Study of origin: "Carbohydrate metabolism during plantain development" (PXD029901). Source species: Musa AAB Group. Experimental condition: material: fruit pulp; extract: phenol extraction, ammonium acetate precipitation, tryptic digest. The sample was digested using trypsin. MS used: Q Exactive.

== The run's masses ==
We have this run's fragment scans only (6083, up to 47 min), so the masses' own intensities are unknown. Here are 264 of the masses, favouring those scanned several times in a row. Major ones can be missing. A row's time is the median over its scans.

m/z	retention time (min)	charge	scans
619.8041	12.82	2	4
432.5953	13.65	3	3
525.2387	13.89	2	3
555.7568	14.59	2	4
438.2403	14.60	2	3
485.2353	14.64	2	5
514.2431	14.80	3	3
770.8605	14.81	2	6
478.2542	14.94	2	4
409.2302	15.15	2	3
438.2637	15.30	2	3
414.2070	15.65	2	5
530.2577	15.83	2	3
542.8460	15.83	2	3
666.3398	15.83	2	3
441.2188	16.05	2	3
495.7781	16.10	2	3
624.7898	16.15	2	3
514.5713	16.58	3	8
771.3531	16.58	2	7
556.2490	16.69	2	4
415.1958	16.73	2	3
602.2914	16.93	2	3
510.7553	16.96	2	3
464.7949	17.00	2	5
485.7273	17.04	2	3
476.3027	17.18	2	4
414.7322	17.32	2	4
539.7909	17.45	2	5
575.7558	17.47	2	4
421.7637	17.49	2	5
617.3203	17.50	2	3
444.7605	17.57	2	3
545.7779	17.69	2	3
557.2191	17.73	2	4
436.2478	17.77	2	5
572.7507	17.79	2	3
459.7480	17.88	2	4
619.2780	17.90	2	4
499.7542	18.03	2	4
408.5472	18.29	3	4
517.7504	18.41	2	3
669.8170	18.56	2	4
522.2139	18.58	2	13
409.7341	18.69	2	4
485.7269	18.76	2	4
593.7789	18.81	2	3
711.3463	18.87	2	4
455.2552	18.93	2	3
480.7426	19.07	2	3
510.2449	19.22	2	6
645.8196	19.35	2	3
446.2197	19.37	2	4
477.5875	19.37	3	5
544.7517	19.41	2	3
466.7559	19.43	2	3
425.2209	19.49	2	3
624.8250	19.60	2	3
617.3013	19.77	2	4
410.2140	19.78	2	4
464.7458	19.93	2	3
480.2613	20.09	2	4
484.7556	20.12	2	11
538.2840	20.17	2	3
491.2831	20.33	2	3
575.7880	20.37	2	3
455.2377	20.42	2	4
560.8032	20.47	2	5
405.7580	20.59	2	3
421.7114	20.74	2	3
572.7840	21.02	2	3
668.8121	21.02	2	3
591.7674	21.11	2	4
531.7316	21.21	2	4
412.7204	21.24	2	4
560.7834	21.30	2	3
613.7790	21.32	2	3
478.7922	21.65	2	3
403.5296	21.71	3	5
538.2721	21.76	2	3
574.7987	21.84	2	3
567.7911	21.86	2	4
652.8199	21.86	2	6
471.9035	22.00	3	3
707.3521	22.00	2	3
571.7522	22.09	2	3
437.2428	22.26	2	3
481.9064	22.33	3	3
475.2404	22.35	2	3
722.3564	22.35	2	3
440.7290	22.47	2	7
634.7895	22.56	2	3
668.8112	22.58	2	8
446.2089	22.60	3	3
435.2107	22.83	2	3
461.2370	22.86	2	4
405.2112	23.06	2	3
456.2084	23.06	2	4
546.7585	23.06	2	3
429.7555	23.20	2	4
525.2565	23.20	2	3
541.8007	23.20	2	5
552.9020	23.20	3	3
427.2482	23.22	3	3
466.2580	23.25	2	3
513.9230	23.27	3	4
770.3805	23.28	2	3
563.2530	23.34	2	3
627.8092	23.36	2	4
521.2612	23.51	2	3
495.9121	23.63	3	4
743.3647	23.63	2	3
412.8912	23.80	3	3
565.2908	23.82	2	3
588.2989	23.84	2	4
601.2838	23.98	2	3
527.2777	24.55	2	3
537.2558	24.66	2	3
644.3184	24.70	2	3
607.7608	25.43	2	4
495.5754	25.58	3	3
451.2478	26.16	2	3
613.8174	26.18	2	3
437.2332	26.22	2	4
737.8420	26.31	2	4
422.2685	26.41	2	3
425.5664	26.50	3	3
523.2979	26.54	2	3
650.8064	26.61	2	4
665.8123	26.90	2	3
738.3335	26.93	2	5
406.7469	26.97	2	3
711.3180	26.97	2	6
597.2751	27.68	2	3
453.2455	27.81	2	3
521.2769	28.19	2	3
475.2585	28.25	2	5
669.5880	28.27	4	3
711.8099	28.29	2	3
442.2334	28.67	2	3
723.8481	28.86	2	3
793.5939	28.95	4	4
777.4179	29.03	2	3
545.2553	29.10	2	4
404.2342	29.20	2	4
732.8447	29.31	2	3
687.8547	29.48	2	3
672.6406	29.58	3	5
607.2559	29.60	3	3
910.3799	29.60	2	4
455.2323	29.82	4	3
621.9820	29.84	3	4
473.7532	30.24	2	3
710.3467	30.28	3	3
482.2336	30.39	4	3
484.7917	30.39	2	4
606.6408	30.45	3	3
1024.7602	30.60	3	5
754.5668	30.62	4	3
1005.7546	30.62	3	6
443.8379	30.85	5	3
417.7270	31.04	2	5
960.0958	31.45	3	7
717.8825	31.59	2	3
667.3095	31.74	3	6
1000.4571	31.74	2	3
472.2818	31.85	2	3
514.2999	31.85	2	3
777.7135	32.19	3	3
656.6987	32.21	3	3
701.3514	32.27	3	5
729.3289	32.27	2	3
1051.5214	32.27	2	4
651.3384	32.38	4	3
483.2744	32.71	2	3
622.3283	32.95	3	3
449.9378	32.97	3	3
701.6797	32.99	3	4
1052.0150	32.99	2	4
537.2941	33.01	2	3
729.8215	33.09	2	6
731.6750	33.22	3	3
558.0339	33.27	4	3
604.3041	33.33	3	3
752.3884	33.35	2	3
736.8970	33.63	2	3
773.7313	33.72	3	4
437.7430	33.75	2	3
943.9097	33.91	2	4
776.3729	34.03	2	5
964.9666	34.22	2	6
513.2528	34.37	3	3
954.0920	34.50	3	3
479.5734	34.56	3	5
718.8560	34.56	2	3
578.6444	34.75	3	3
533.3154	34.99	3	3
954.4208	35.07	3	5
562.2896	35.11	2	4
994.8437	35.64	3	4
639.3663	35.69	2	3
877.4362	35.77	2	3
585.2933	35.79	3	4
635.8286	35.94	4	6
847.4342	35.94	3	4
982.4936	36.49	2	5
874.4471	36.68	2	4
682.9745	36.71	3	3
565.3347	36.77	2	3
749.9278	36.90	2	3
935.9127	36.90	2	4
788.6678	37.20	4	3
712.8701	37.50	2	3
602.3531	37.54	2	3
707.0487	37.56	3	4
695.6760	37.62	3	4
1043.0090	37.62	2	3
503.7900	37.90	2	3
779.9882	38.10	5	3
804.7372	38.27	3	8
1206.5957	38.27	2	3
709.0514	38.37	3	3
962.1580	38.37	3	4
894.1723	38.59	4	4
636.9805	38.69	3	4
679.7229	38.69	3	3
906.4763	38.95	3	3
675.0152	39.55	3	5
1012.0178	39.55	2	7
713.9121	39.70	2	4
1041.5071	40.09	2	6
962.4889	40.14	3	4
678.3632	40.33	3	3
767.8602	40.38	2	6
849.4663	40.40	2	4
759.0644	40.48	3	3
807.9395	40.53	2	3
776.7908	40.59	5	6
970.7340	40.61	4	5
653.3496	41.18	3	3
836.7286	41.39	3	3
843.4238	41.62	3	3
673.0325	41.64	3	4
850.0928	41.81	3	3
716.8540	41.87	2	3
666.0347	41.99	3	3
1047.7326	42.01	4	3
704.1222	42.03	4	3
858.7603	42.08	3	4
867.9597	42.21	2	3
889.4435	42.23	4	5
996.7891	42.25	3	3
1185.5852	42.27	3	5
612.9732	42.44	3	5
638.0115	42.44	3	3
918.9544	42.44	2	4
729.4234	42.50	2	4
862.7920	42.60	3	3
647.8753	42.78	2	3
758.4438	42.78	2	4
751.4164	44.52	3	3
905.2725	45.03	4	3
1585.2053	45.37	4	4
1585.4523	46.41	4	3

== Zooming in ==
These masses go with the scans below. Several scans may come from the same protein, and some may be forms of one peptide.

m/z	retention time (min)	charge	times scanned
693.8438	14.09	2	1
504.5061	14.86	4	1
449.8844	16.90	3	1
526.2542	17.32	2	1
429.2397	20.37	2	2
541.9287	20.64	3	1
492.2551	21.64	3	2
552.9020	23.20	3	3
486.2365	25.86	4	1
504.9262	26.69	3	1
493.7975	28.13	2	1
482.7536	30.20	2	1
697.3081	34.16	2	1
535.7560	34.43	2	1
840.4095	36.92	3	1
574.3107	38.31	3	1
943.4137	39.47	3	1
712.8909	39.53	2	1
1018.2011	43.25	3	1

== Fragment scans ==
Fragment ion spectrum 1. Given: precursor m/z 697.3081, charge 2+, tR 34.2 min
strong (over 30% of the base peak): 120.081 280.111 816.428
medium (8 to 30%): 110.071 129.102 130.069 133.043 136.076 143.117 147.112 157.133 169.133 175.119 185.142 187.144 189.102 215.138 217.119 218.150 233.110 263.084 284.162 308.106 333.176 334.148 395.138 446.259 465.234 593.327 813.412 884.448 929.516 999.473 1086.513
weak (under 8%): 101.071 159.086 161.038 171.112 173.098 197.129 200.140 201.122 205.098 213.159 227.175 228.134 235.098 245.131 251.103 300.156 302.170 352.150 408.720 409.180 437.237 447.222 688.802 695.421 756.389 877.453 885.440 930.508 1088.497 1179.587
Putative peptide: C[Carbamidomethyl]FSDAGYFIDAK
Conf.: very strong
Source protein: Pectin acetylesterase (GSMUA_47580.1, A0A804JT64, Musa acuminata)
Peaks accounted for: a2 = 280.111, Imm-F = 120.081, y10 = 1086.513, Imm-Y = 136.076, a1 = 133.043, y1-H2O = 129.102, b2 = 308.106, y2 = 218.150, y3 = 333.176, y7 = 813.412, y5 = 593.327, y4 = 446.259, y8 = 884.448, y1 = 147.112, y9 = 999.473, b3 = 395.138, y2-NH3 = 201.122, y6 = 756.389, internal FIDA = 447.222, internal IDA = 300.156, y2-H2O = 200.140
Probably mixed in: ITSYLPSGGPFVR [z=2] - y1 = 175.119, b2 = 215.138, b3 = 302.170, b4 = 465.234, y8 = 816.428, y9 = 929.516

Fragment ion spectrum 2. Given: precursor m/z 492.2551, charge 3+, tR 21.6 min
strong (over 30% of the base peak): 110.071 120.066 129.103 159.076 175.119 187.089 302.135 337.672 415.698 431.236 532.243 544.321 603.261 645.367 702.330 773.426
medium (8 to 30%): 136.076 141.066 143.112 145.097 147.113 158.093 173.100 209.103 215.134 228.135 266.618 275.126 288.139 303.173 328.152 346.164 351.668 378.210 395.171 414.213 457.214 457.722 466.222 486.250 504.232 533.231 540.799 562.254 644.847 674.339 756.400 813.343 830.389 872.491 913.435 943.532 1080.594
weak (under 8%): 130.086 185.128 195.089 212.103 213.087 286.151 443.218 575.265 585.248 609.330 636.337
Putative peptide: DAAHHAVQTIQQR
Conf.: very strong
Source protein: Cysteine proteinase inhibitor (GSMUA_199120.1, A0A8D7AHP0, Musa acuminata)
Peaks accounted for: y5 = 645.367, y3 = 431.236, a2 = 159.076, y4 = 544.321, b6 = 603.261, y6 = 773.426, b7 = 702.330, Imm-H = 110.071, b6++ = 302.135, b8++ = 415.698, y1 = 175.119, b9-H2O++ = 457.214, y6-NH3 = 756.400, internal AH = 209.103, y2 = 303.173, b7++ = 351.668, y6-H2O++ = 378.210, y7 = 872.491, y3-NH3 = 414.213, b4 = 395.171, y11++ = 644.847, precursor-H2O+++ = 486.250, b5++ = 266.618, y9++ = 540.799, b8 = 830.389, y8 = 943.532, internal AHH = 346.164, internal HH = 275.126, internal VQ = 228.135, a7 = 674.339, b9++ = 466.222, y1-NH3 = 158.093, y9 = 1080.594, b9-H2O = 913.435, a6 = 575.265, y2-NH3 = 286.151, y11-NH3++ = 636.337, y10++ = 609.330, b6-H2O = 585.248

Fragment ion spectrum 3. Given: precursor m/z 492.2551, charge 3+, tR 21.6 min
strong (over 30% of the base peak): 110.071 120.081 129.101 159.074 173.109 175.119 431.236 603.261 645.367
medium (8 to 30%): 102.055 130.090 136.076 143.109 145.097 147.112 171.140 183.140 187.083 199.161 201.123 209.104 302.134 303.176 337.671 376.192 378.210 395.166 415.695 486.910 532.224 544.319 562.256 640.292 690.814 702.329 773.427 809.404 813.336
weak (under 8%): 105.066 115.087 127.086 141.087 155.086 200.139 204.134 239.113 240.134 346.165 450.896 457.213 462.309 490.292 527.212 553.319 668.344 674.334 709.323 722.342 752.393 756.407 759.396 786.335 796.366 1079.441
Same precursor as scan 2 and at about the same time. The peaks in common include that scan's b7, b8++, y1, y2, y3, y4, y5 and y6.
Putative peptide: DAAHHAVQTIQQR
Conf.: very strong
Source protein: Cysteine proteinase inhibitor (GSMUA_199120.1, A0A8D7AHP0, Musa acuminata)
Peaks accounted for: Imm-H = 110.071, y5 = 645.367, a2 = 159.074, y3 = 431.236, y1 = 175.119, b6 = 603.261, y6 = 773.427, y4 = 544.319, b7 = 702.329, b8++ = 415.695, b6++ = 302.134, b4 = 395.166, y2 = 303.176, b5 = 532.224, y6-H2O++ = 378.210, b9-H2O++ = 457.213, a7 = 674.334

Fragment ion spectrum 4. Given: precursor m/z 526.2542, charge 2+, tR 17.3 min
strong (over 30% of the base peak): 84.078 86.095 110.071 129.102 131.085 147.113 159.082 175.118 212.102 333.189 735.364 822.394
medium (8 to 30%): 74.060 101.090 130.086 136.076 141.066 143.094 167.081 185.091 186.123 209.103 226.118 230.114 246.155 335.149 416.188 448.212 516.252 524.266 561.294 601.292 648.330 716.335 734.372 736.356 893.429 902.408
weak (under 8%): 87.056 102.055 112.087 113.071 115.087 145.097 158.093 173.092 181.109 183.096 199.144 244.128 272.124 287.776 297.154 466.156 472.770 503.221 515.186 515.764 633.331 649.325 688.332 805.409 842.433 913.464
Putative peptide: ASASSSLDSAR
Conf.: very strong
Source protein: 26S proteasome non-ATPase regulatory subunit 2 homolog (GSMUA_03630.1, A0A804LAB7, Musa acuminata)
Peaks accounted for: Imm-L/I = 86.095, y7 = 735.364, b3-H2O = 212.102, y8 = 822.394, y1 = 175.118, y3 = 333.189, y6 = 648.330, y9 = 893.429, y4 = 448.212, b2-H2O = 141.066, y5 = 561.294, y2 = 246.155, b3 = 230.114, Imm-R-NH3 = 112.087, y1-NH3 = 158.093

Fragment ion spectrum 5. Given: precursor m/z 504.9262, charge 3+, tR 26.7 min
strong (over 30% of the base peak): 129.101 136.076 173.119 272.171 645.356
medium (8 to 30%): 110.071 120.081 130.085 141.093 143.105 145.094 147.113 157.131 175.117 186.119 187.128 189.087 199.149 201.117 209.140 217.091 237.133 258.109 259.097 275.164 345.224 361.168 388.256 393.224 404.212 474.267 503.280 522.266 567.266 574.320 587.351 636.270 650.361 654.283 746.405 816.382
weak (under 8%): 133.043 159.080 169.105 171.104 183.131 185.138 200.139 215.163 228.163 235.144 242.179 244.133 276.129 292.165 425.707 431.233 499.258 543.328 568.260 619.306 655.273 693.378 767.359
Putative peptide: HVADSGSLTAADLGAK
Conf.: very strong
Source protein: Cysteine proteinase inhibitor (GSMUA_199120.1, A0A8D7AHP0, Musa acuminata)
Peaks accounted for: y1-H2O = 129.101, y7 = 645.356, Imm-H = 110.071, b7 = 654.283, y1-NH3 = 130.085, y8 = 746.405, y6 = 574.320, b7-H2O = 636.270, y1 = 147.113, y4 = 388.256, b2 = 237.133, y5 = 503.280, a2 = 209.140, y4-NH3++ = 186.119, internal AAD = 258.109, b9-H2O++ = 425.707, y2-H2O = 200.139, b8 = 767.359, precursor-NH3+++ = 499.258

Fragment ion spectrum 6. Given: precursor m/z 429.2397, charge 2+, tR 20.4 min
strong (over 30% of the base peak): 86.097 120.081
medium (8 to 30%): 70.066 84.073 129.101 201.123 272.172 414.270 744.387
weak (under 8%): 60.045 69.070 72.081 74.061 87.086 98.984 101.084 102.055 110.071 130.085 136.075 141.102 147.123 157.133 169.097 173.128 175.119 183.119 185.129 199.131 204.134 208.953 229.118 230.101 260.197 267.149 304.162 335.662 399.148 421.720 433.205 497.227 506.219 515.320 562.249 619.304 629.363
Putative peptide: IDNTPIGK
Conf.: very strong
Source protein: Pectin acetylesterase (GSMUA_47580.1, A0A804JT64, Musa acuminata)
Peaks accounted for: Imm-L/I = 86.097, y1-H2O = 129.101, y7 = 744.387, Imm-P = 70.066, y4 = 414.270, a2 = 201.123, b2 = 229.118, y2 = 204.134, y1-NH3 = 130.085, y6 = 629.363, Imm-T = 74.061, y5 = 515.320

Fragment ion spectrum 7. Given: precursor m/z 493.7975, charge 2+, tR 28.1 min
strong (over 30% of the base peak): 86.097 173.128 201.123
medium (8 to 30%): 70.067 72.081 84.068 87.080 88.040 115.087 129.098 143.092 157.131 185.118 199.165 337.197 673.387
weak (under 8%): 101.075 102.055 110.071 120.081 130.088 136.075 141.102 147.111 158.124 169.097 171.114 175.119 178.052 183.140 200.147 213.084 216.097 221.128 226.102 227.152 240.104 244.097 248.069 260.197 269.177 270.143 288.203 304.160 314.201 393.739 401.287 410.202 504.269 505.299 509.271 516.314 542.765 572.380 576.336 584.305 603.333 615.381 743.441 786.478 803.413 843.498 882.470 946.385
Putative peptide: SLLPASATVK
Conf.: very strong
Source protein: Pectin acetylesterase (GSMUA_47580.1, A0A804JT64, Musa acuminata)
Peaks accounted for: Imm-L/I = 86.097, b2 = 201.123, a2 = 173.128, y7 = 673.387, Imm-P = 70.067, y7++ = 337.197, Imm-V = 72.081, y1 = 147.111, y8 = 786.478, y6 = 576.336, y8++ = 393.739, y1-NH3 = 130.088, internal PA-CO = 141.102, y5 = 505.299, internal PA = 169.097

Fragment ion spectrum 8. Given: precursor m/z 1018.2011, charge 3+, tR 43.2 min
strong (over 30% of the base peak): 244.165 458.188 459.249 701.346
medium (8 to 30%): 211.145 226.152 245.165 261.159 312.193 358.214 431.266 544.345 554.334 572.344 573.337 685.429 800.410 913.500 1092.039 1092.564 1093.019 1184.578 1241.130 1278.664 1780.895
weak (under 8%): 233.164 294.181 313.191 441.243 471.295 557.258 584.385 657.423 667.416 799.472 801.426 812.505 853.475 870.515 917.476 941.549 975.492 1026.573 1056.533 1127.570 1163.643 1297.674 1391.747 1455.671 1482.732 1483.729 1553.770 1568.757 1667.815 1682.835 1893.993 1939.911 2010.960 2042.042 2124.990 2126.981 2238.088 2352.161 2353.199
Putative peptide: TPLFILNAAYDQWQIDHILVPSSADPK
Conf.: very strong
Source protein: a variant or close relative of Pectin acetylesterase (GSMUA_47580.1, A0A804JT64, Musa acuminata)
Peaks accounted for: y2 = 244.165, y7 = 701.346, internal PSSAD = 458.188, b3 = 312.193, b5 = 572.344, internal PLF = 358.214, y9 = 913.500, y12 = 1278.664, y8 = 800.410, y21++ = 1184.578, internal PL = 211.145, y22++ = 1241.130, b6 = 685.429, b5-H2O = 554.334, y19++ = 1092.039, internal LF = 261.159, internal PLFI = 471.295, y20++ = 1127.570, y18++ = 1056.533, b6-H2O = 667.416, y11 = 1163.643, internal LF-CO = 233.164, b3-H2O = 294.181, y23++ = 1297.674, y10 = 1026.573, b8-NH3 = 853.475, b4-H2O = 441.243, y16++ = 917.476, b8 = 870.515, y13 = 1391.747, internal PLFIL = 584.385, b9 = 941.549, b7 = 799.472

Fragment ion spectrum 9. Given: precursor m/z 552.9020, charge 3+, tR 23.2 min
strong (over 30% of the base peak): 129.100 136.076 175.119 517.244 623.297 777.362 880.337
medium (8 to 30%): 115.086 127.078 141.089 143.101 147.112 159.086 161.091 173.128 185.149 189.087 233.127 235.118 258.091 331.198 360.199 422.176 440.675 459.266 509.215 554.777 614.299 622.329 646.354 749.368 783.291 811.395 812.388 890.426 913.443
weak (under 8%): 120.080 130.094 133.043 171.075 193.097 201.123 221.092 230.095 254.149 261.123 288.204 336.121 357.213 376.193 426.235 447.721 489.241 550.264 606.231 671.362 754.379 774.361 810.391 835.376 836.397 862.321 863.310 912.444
Putative peptide: KIDC[Carbamidomethyl]PYPC[Carbamidomethyl]NSSC[Carbamidomethyl]R
Conf.: very strong
Source protein: Pectin acetylesterase (GSMUA_47580.1, A0A804JT64, Musa acuminata)
Peaks accounted for: y7 = 880.337, Imm-Y = 136.076, b4 = 517.244, y1 = 175.119, b6 = 777.362, b5 = 614.299, y6 = 783.291, y7++ = 440.675, y4 = 509.215, y3 = 422.176, a6 = 749.368, Imm-C(cam) = 133.043, y5-NH3 = 606.231, b3 = 357.213, y7-NH3 = 863.310, y7-H2O = 862.321

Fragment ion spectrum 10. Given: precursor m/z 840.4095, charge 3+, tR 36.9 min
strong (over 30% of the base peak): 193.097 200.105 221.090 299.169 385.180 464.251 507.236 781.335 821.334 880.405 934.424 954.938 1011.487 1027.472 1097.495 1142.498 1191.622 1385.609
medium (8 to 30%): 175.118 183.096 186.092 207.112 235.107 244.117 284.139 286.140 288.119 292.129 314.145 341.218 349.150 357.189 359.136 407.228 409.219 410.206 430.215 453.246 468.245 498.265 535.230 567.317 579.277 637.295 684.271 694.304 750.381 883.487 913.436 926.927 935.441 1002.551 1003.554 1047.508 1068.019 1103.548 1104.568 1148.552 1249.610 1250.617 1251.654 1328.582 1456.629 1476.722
Putative peptide: AQNAILGGC[Carbamidomethyl]SAGGLTTILHC[Carbamidomethyl]DSFR
Conf.: very strong
Source protein: a variant or close relative of Pectin acetylesterase (GSMUA_47580.1, A0A804JT64, Musa acuminata)
Peaks accounted for: y7 = 934.424, y18++ = 954.938, y6 = 821.334, b4 = 385.180, y19++ = 1011.487, b2 = 200.105, internal NAI = 299.169, b3 = 314.145, y3 = 409.219, internal ILGG = 341.218, b5 = 498.265, y5 = 684.271, y1 = 175.118, y10 iso1 = 1250.617, y10 = 1249.610, y9 = 1148.552, y13 = 1476.722, y8 = 1047.508, y20++ = 1068.019, a4 = 357.189, y21++ = 1103.548

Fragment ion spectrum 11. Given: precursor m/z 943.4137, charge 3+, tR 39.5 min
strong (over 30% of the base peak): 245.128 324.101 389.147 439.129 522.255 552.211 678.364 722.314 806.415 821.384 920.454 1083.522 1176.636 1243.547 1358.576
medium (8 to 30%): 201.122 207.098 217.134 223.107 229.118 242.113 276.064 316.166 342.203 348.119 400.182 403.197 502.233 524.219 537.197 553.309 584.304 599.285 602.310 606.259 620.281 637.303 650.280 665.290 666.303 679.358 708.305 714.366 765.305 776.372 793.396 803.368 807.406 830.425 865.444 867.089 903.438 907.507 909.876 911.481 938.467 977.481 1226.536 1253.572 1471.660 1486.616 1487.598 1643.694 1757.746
Putative peptide: YC[Carbamidomethyl]DLLGVSYGDNLDC[Carbamidomethyl]YNQRPFAST
Conf.: very strong
Source protein: chitinase (GSMUA_190580.1, A0A804IH57, Musa acuminata)
Peaks accounted for: b3 = 439.129, y11 = 1358.576, y6 = 678.364, y8 = 920.454, b7 = 821.384, y5 = 522.255, b4 = 552.211, y7 = 806.415, internal C[Carbamidomethyl]DL = 389.147, b2 = 324.101, b6 = 722.314, y9 = 1083.522, internal PF = 245.128, b5 = 665.290, y2 = 207.098, internal C[Carbamidomethyl]D = 276.064, internal PFA = 316.166, a5 = 637.303, a4 = 524.219, internal DL = 229.118, internal PF-CO = 217.134, internal C[Carbamidomethyl]DLL = 502.233, internal DLL = 342.203, y10-NH3 = 1226.536, b7-H2O = 803.368, y15 = 1757.746, internal PFAS = 403.197, y8-NH3 = 903.438, internal GDNL = 400.182, y12 = 1471.660, internal DL-CO = 201.122

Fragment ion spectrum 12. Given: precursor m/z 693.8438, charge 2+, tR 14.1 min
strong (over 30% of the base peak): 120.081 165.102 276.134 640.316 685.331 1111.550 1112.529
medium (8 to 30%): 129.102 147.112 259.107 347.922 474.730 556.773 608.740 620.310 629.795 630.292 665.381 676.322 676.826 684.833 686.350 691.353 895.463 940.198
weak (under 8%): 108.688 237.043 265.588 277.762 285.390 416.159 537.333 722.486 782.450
Putative peptide: FQSETEQRPHK
Conf.: strong
Source protein: Sucrose-phosphatase (GSMUA_12680.1, A0A8D7BGQ2, Musa acuminata)
Peaks accounted for: Imm-F = 120.081, b2 = 276.134, y9 = 1111.550, precursor-NH3++ = 685.331, y1-H2O = 129.102, precursor-H2O++ = 684.833, y1 = 147.112, y7 = 895.463, b2-NH3 = 259.107, y5 = 665.381, y10++ = 620.310, y4 = 537.333

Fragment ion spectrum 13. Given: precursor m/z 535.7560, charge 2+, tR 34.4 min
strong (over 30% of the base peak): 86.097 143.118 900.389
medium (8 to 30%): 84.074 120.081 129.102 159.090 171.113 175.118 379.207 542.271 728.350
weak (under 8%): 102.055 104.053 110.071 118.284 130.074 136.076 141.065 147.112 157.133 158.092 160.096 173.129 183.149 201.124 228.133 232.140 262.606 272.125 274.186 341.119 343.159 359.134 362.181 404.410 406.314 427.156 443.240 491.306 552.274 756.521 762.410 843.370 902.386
Putative peptide: AVGDWYFGR
Conf.: very strong
Source protein: Pectin acetylesterase (GSMUA_47580.1, A0A804JT64, Musa acuminata)
Peaks accounted for: a2 = 143.118, y7 = 900.389, b2 = 171.113, y5 = 728.350, Imm-W = 159.090, y4 = 542.271, Imm-F = 120.081, y3 = 379.207, y1 = 175.118, Imm-Y = 136.076, y2 = 232.140, b3 = 228.133, y6 = 843.370, internal GDW = 359.134, y3-NH3 = 362.181, internal VGD = 272.125, b4 = 343.159, y1-NH3 = 158.092

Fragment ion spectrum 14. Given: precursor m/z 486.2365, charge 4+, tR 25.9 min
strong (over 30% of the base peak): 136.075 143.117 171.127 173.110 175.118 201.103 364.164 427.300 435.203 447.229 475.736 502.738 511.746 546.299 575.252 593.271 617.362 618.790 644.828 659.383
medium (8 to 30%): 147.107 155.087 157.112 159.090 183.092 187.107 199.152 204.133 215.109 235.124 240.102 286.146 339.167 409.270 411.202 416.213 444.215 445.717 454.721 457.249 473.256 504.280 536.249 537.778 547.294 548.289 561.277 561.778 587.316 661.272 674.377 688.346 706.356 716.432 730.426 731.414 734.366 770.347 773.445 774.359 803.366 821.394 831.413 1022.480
Putative peptide: VGVHHFSGSNVDLGTAC[Carbamidomethyl]GK
Conf.: very strong
Source protein: (wild Malaysian banana) hypothetical protein (GSMUA_147020.1, A0A804JB89, Musa acuminata)
Peaks accounted for: b10++ = 511.746, y6 = 593.271, b10-H2O++ = 502.738, y4 = 435.203, y3 = 364.164, b12++ = 618.790, y5 = 536.249, y7 = 706.356, b10 = 1022.480, y2 = 204.133, y2-NH3 = 187.107, b11++ iso1 = 561.778, y7-H2O = 688.346, b11++ = 561.277, b9++ = 454.721, b9-H2O++ = 445.717, b8++ = 411.202, y8-H2O = 803.366

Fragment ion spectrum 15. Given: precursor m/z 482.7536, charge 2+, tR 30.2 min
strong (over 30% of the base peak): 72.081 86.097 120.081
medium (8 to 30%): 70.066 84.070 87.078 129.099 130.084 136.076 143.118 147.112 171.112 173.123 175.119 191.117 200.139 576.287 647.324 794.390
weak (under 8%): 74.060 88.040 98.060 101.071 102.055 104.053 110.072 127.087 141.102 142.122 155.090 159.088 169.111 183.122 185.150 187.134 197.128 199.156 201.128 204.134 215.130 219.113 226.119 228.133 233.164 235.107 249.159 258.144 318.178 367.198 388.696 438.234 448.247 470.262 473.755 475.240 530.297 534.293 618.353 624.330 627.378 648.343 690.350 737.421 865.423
Putative peptide: VAFATWNR
Conf.: very strong
Source protein: (wild Malaysian banana) hypothetical protein (GSMUA_225130.1, A0A804KGQ9, Musa acuminata)
Peaks accounted for: Imm-V = 72.081, Imm-F = 120.081, a2 = 143.118, b2 = 171.112, y1 = 175.119, y6 = 794.390, y4 = 576.287, y5 = 647.324, Imm-T = 74.060, y3 = 475.240, y7 = 865.423, y6-H2O++ = 388.696, b3 = 318.178

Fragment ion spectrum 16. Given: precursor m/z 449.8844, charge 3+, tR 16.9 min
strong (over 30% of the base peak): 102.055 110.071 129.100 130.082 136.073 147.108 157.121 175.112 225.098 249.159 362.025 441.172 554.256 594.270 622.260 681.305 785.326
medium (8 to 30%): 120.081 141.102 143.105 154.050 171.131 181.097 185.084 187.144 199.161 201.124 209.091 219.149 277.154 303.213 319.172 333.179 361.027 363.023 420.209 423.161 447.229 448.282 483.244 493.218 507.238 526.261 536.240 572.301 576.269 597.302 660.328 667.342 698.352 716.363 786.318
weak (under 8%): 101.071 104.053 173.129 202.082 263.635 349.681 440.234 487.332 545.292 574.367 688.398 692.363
Putative peptide: SHSEILSSSSGEK
Conf.: very strong
Source protein: Aminomethyltransferase (GSMUA_252880.1, A0A804IZD7, Musa acuminata)
Peaks accounted for: b5 = 554.256, y7 = 681.305, b4 = 441.172, y6 = 594.270, b2 = 225.098, Imm-H = 110.071, Imm-E = 102.055, y5 = 507.238, y6-H2O = 576.269, y3 = 333.179, y4 = 420.209, b5-H2O = 536.240, a5 = 526.261, b4-H2O = 423.161, b6 = 667.342

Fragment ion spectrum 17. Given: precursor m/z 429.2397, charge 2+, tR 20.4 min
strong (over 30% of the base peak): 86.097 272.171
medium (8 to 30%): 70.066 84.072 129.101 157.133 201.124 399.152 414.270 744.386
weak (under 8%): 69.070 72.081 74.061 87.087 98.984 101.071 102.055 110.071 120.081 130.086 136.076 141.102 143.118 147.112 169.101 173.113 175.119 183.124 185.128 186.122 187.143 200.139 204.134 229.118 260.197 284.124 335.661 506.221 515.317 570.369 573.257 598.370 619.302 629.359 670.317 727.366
The same precursor as scan 6 and at about the same time. Recurring here: that scan's b2, y2, y4, y5, y6 and y7.
Putative peptide: IDNTPIGK
Conf.: very strong
Source protein: Pectin acetylesterase (GSMUA_47580.1, A0A804JT64, Musa acuminata)
Peaks accounted for: Imm-L/I = 86.097, Imm-P = 70.066, y1-H2O = 129.101, a2 = 201.124, y7 = 744.386, y4 = 414.270, b2 = 229.118, y1 = 147.112, y2 = 204.134, y6 = 629.359, y1-NH3 = 130.086, Imm-T = 74.061, y5 = 515.317, y7-NH3 = 727.366, y2-H2O = 186.122

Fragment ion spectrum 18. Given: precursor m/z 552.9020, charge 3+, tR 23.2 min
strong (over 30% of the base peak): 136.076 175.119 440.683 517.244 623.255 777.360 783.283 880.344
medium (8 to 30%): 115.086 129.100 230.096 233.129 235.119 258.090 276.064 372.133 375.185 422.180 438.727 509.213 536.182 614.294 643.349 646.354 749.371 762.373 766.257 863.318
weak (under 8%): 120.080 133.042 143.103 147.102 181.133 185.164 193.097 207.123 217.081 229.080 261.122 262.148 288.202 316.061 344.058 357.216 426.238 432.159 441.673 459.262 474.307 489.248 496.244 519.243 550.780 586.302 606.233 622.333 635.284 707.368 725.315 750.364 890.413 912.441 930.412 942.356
Same precursor as scan 9 and at about the same time. Recurring here: that scan's b4, b5, b6, y1, y3, y4, y6 and y7.
Putative peptide: KIDC[Carbamidomethyl]PYPC[Carbamidomethyl]NSSC[Carbamidomethyl]R
Conf.: very strong
Source protein: Pectin acetylesterase (GSMUA_47580.1, A0A804JT64, Musa acuminata)
Peaks accounted for: y7 = 880.344, Imm-Y = 136.076, b4 = 517.244, y5 = 623.255, b6 = 777.360, y1 = 175.119, y6 = 783.283, b5 = 614.294, y4 = 509.213, internal PY-CO = 233.129, internal C[Carbamidomethyl]P-CO = 230.096, internal C[Carbamidomethyl]P = 258.090, y7-NH3 = 863.318, y3 = 422.180, internal DC[Carbamidomethyl]PY = 536.182, internal DC[Carbamidomethyl] = 276.064, internal PC[Carbamidomethyl]N = 372.133, y6-NH3 = 766.257, y7-NH3++ = 432.159, a4 = 489.248, internal PY = 261.122, y5-NH3 = 606.233, Imm-C(cam) = 133.042, a5 = 586.302, b3 = 357.216

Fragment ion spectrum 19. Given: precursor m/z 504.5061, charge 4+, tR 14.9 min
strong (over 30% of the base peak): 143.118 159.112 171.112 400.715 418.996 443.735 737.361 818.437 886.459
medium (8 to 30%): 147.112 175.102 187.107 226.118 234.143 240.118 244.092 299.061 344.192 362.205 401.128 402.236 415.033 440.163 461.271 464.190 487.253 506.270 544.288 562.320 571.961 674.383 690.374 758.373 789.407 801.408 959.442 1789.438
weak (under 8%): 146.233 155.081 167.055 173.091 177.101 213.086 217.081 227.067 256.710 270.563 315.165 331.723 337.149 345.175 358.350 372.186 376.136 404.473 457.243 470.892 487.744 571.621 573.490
Putative peptide: AVDQKPGASSTSPDGSKPASK
Conf.: very strong
Source protein: 26S proteasome non-ATPase regulatory subunit 2 homolog (GSMUA_03630.1, A0A804LAB7, Musa acuminata)
Peaks accounted for: a2 = 143.118, y9 = 886.459, y9++ = 443.735, y16++ = 737.361, b2 = 171.112, y4 = 402.236, y7 = 674.383, y17++ = 801.408, internal DQ = 244.092, y1 = 147.112, y10++ = 487.253, y8 = 789.407, y2 = 234.143, internal PGA = 226.118, internal PD = 213.086, internal DQK = 372.186, internal PG = 155.081

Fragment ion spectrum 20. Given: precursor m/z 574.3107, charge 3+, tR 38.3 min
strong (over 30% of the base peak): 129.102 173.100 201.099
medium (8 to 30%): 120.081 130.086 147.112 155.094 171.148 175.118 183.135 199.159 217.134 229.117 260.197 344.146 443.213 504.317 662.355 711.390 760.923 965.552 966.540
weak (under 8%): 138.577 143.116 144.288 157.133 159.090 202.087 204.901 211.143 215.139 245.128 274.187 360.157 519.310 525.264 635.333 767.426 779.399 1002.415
Putative peptide: AEVVEDIAKFDMLIK
Conf.: strong
Source protein: Cysteine proteinase inhibitor (GSMUA_199120.1, A0A8D7AHP0, Musa acuminata)
Peaks accounted for: y1-H2O = 129.102, Imm-F = 120.081, y8 = 965.552, y1 = 147.112, y12++ = 711.390, internal VED = 344.146, y1-NH3 = 130.086, y2 = 260.197, y13++ = 760.923, internal VVED = 443.213, y4 = 504.317, internal DML = 360.157, b14-NH3++ = 779.399

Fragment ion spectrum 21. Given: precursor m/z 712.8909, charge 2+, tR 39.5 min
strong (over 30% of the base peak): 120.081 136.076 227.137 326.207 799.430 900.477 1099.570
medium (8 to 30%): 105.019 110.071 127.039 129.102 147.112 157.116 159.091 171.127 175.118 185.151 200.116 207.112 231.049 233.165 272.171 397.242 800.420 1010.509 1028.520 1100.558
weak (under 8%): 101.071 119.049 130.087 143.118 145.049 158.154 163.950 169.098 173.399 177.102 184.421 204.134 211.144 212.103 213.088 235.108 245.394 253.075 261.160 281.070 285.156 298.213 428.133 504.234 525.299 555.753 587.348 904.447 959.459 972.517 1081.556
Putative peptide: [Acetyl]-AIVAQTPDILGER
Conf.: very strong
Source protein: T-complex protein 1 subunit alpha (GSMUA_56530.1, A0A8D7FPH3, Musa acuminata)
Peaks accounted for: b2 = 227.137, b3 = 326.207, y7 = 799.430, y10 = 1099.570, y8 = 900.477, y1 = 175.118, y9 = 1028.520, b4 = 397.242, y9-H2O = 1010.509, y5 = 587.348, y10-H2O = 1081.556, internal PD = 213.088, Imm-Q = 101.071, a3 = 298.213, b5 = 525.299

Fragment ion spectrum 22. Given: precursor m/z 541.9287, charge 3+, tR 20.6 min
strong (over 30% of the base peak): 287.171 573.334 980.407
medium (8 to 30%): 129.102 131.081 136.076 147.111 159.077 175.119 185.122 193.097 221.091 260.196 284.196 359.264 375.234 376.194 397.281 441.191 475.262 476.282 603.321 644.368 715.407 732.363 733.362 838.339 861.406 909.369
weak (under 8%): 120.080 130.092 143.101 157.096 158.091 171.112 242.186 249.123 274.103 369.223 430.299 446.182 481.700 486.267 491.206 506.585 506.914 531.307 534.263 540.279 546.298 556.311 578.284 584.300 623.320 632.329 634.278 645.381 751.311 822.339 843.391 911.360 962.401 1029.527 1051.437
Putative peptide: SADSPHGDAAAAPTTVR
Conf.: very strong
Source protein: Oxygen-dependent coproporphyrinogen-III oxidase, chloroplastic (GSMUA_193620.1, A0A804IFZ6, Musa acuminata)
Peaks accounted for: y5 = 573.334, y5++ = 287.171, b11 = 980.407, b10 = 909.369, y4 = 476.282, a2 = 131.081, y15++ = 733.362, y1 = 175.119, y6 = 644.368, b2 = 159.077, b9 = 838.339, y7 = 715.407, y3 = 375.234, b12 = 1051.437, b11-H2O++ = 481.700, y5-NH3 = 556.311, y13++ = 632.329, b3 = 274.103, b10-H2O++ = 446.182, y11 = 1029.527, y13-H2O++ = 623.320, b11-H2O = 962.401, y1-NH3 = 158.091

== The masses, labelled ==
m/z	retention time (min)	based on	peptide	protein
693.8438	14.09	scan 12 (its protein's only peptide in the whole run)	FQSETEQRPHK	Sucrose-phosphatase (A0A8D7BGQ2) (rests on one peptide)
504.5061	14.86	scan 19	AVDQKPGASSTSPDGSKPASK	26S proteasome non-ATPase regulatory subunit 2 homolog (A0A804LAB7)
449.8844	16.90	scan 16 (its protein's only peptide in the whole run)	SHSEILSSSSGEK	Aminomethyltransferase (A0A804IZD7) (rests on one peptide)
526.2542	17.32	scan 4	ASASSSLDSAR	26S proteasome non-ATPase regulatory subunit 2 homolog (A0A804LAB7)
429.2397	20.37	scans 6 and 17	IDNTPIGK	Pectin acetylesterase (A0A804JT64)
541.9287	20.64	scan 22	SADSPHGDAAAAPTTVR	Oxygen-dependent coproporphyrinogen-III oxidase, chloroplastic (A0A804IFZ6)
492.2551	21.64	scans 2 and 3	DAAHHAVQTIQQR	Cysteine proteinase inhibitor (A0A8D7AHP0)
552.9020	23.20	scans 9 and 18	KIDC[Carbamidomethyl]PYPC[Carbamidomethyl]NSSC[Carbamidomethyl]R	Pectin acetylesterase (A0A804JT64)
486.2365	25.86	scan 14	VGVHHFSGSNVDLGTAC[Carbamidomethyl]GK	(wild Malaysian banana) hypothetical protein (A0A804JB89)
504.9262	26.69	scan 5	HVADSGSLTAADLGAK	Cysteine proteinase inhibitor (A0A8D7AHP0)
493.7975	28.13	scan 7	SLLPASATVK	Pectin acetylesterase (A0A804JT64)
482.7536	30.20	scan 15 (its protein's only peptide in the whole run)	VAFATWNR	(wild Malaysian banana) hypothetical protein (A0A804KGQ9) (rests on one peptide)
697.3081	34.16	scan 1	C[Carbamidomethyl]FSDAGYFIDAK	Pectin acetylesterase (A0A804JT64)
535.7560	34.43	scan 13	AVGDWYFGR	Pectin acetylesterase (A0A804JT64)
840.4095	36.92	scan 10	AQNAILGGC[Carbamidomethyl]SAGGLTTILHC[Carbamidomethyl]DSFR	a variant or close relative of Pectin acetylesterase (A0A804JT64)
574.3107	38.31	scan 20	AEVVEDIAKFDMLIK	Cysteine proteinase inhibitor (A0A8D7AHP0)
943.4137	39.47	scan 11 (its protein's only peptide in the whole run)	YC[Carbamidomethyl]DLLGVSYGDNLDC[Carbamidomethyl]YNQRPFAST	chitinase (A0A804IH57) (rests on one peptide)
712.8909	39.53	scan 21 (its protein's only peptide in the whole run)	[Acetyl]-AIVAQTPDILGER	T-complex protein 1 subunit alpha (A0A8D7FPH3) (rests on one peptide)
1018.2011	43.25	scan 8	TPLFILNAAYDQWQIDHILVPSSADPK	a variant or close relative of Pectin acetylesterase (A0A804JT64)

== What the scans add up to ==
- Scans 1, 6, 7, 8, 9, 10, 13, 17 and 18: 7 peptides of Pectin acetylesterase (GSMUA_47580.1, A0A804JT64, Musa acuminata) or of its close relatives.
- Scans 2, 3, 5 and 20: 3 peptides of Cysteine proteinase inhibitor (GSMUA_199120.1, A0A8D7AHP0, Musa acuminata). These scans cover residues 123-138, 159-171 and 188-202 of its 239 residues.
- Scans 4 and 19: 2 peptides of 26S proteasome non-ATPase regulatory subunit 2 homolog (GSMUA_03630.1, A0A804LAB7, Musa acuminata). These scans cover residues 2-22 and 353-363 of its 888 residues.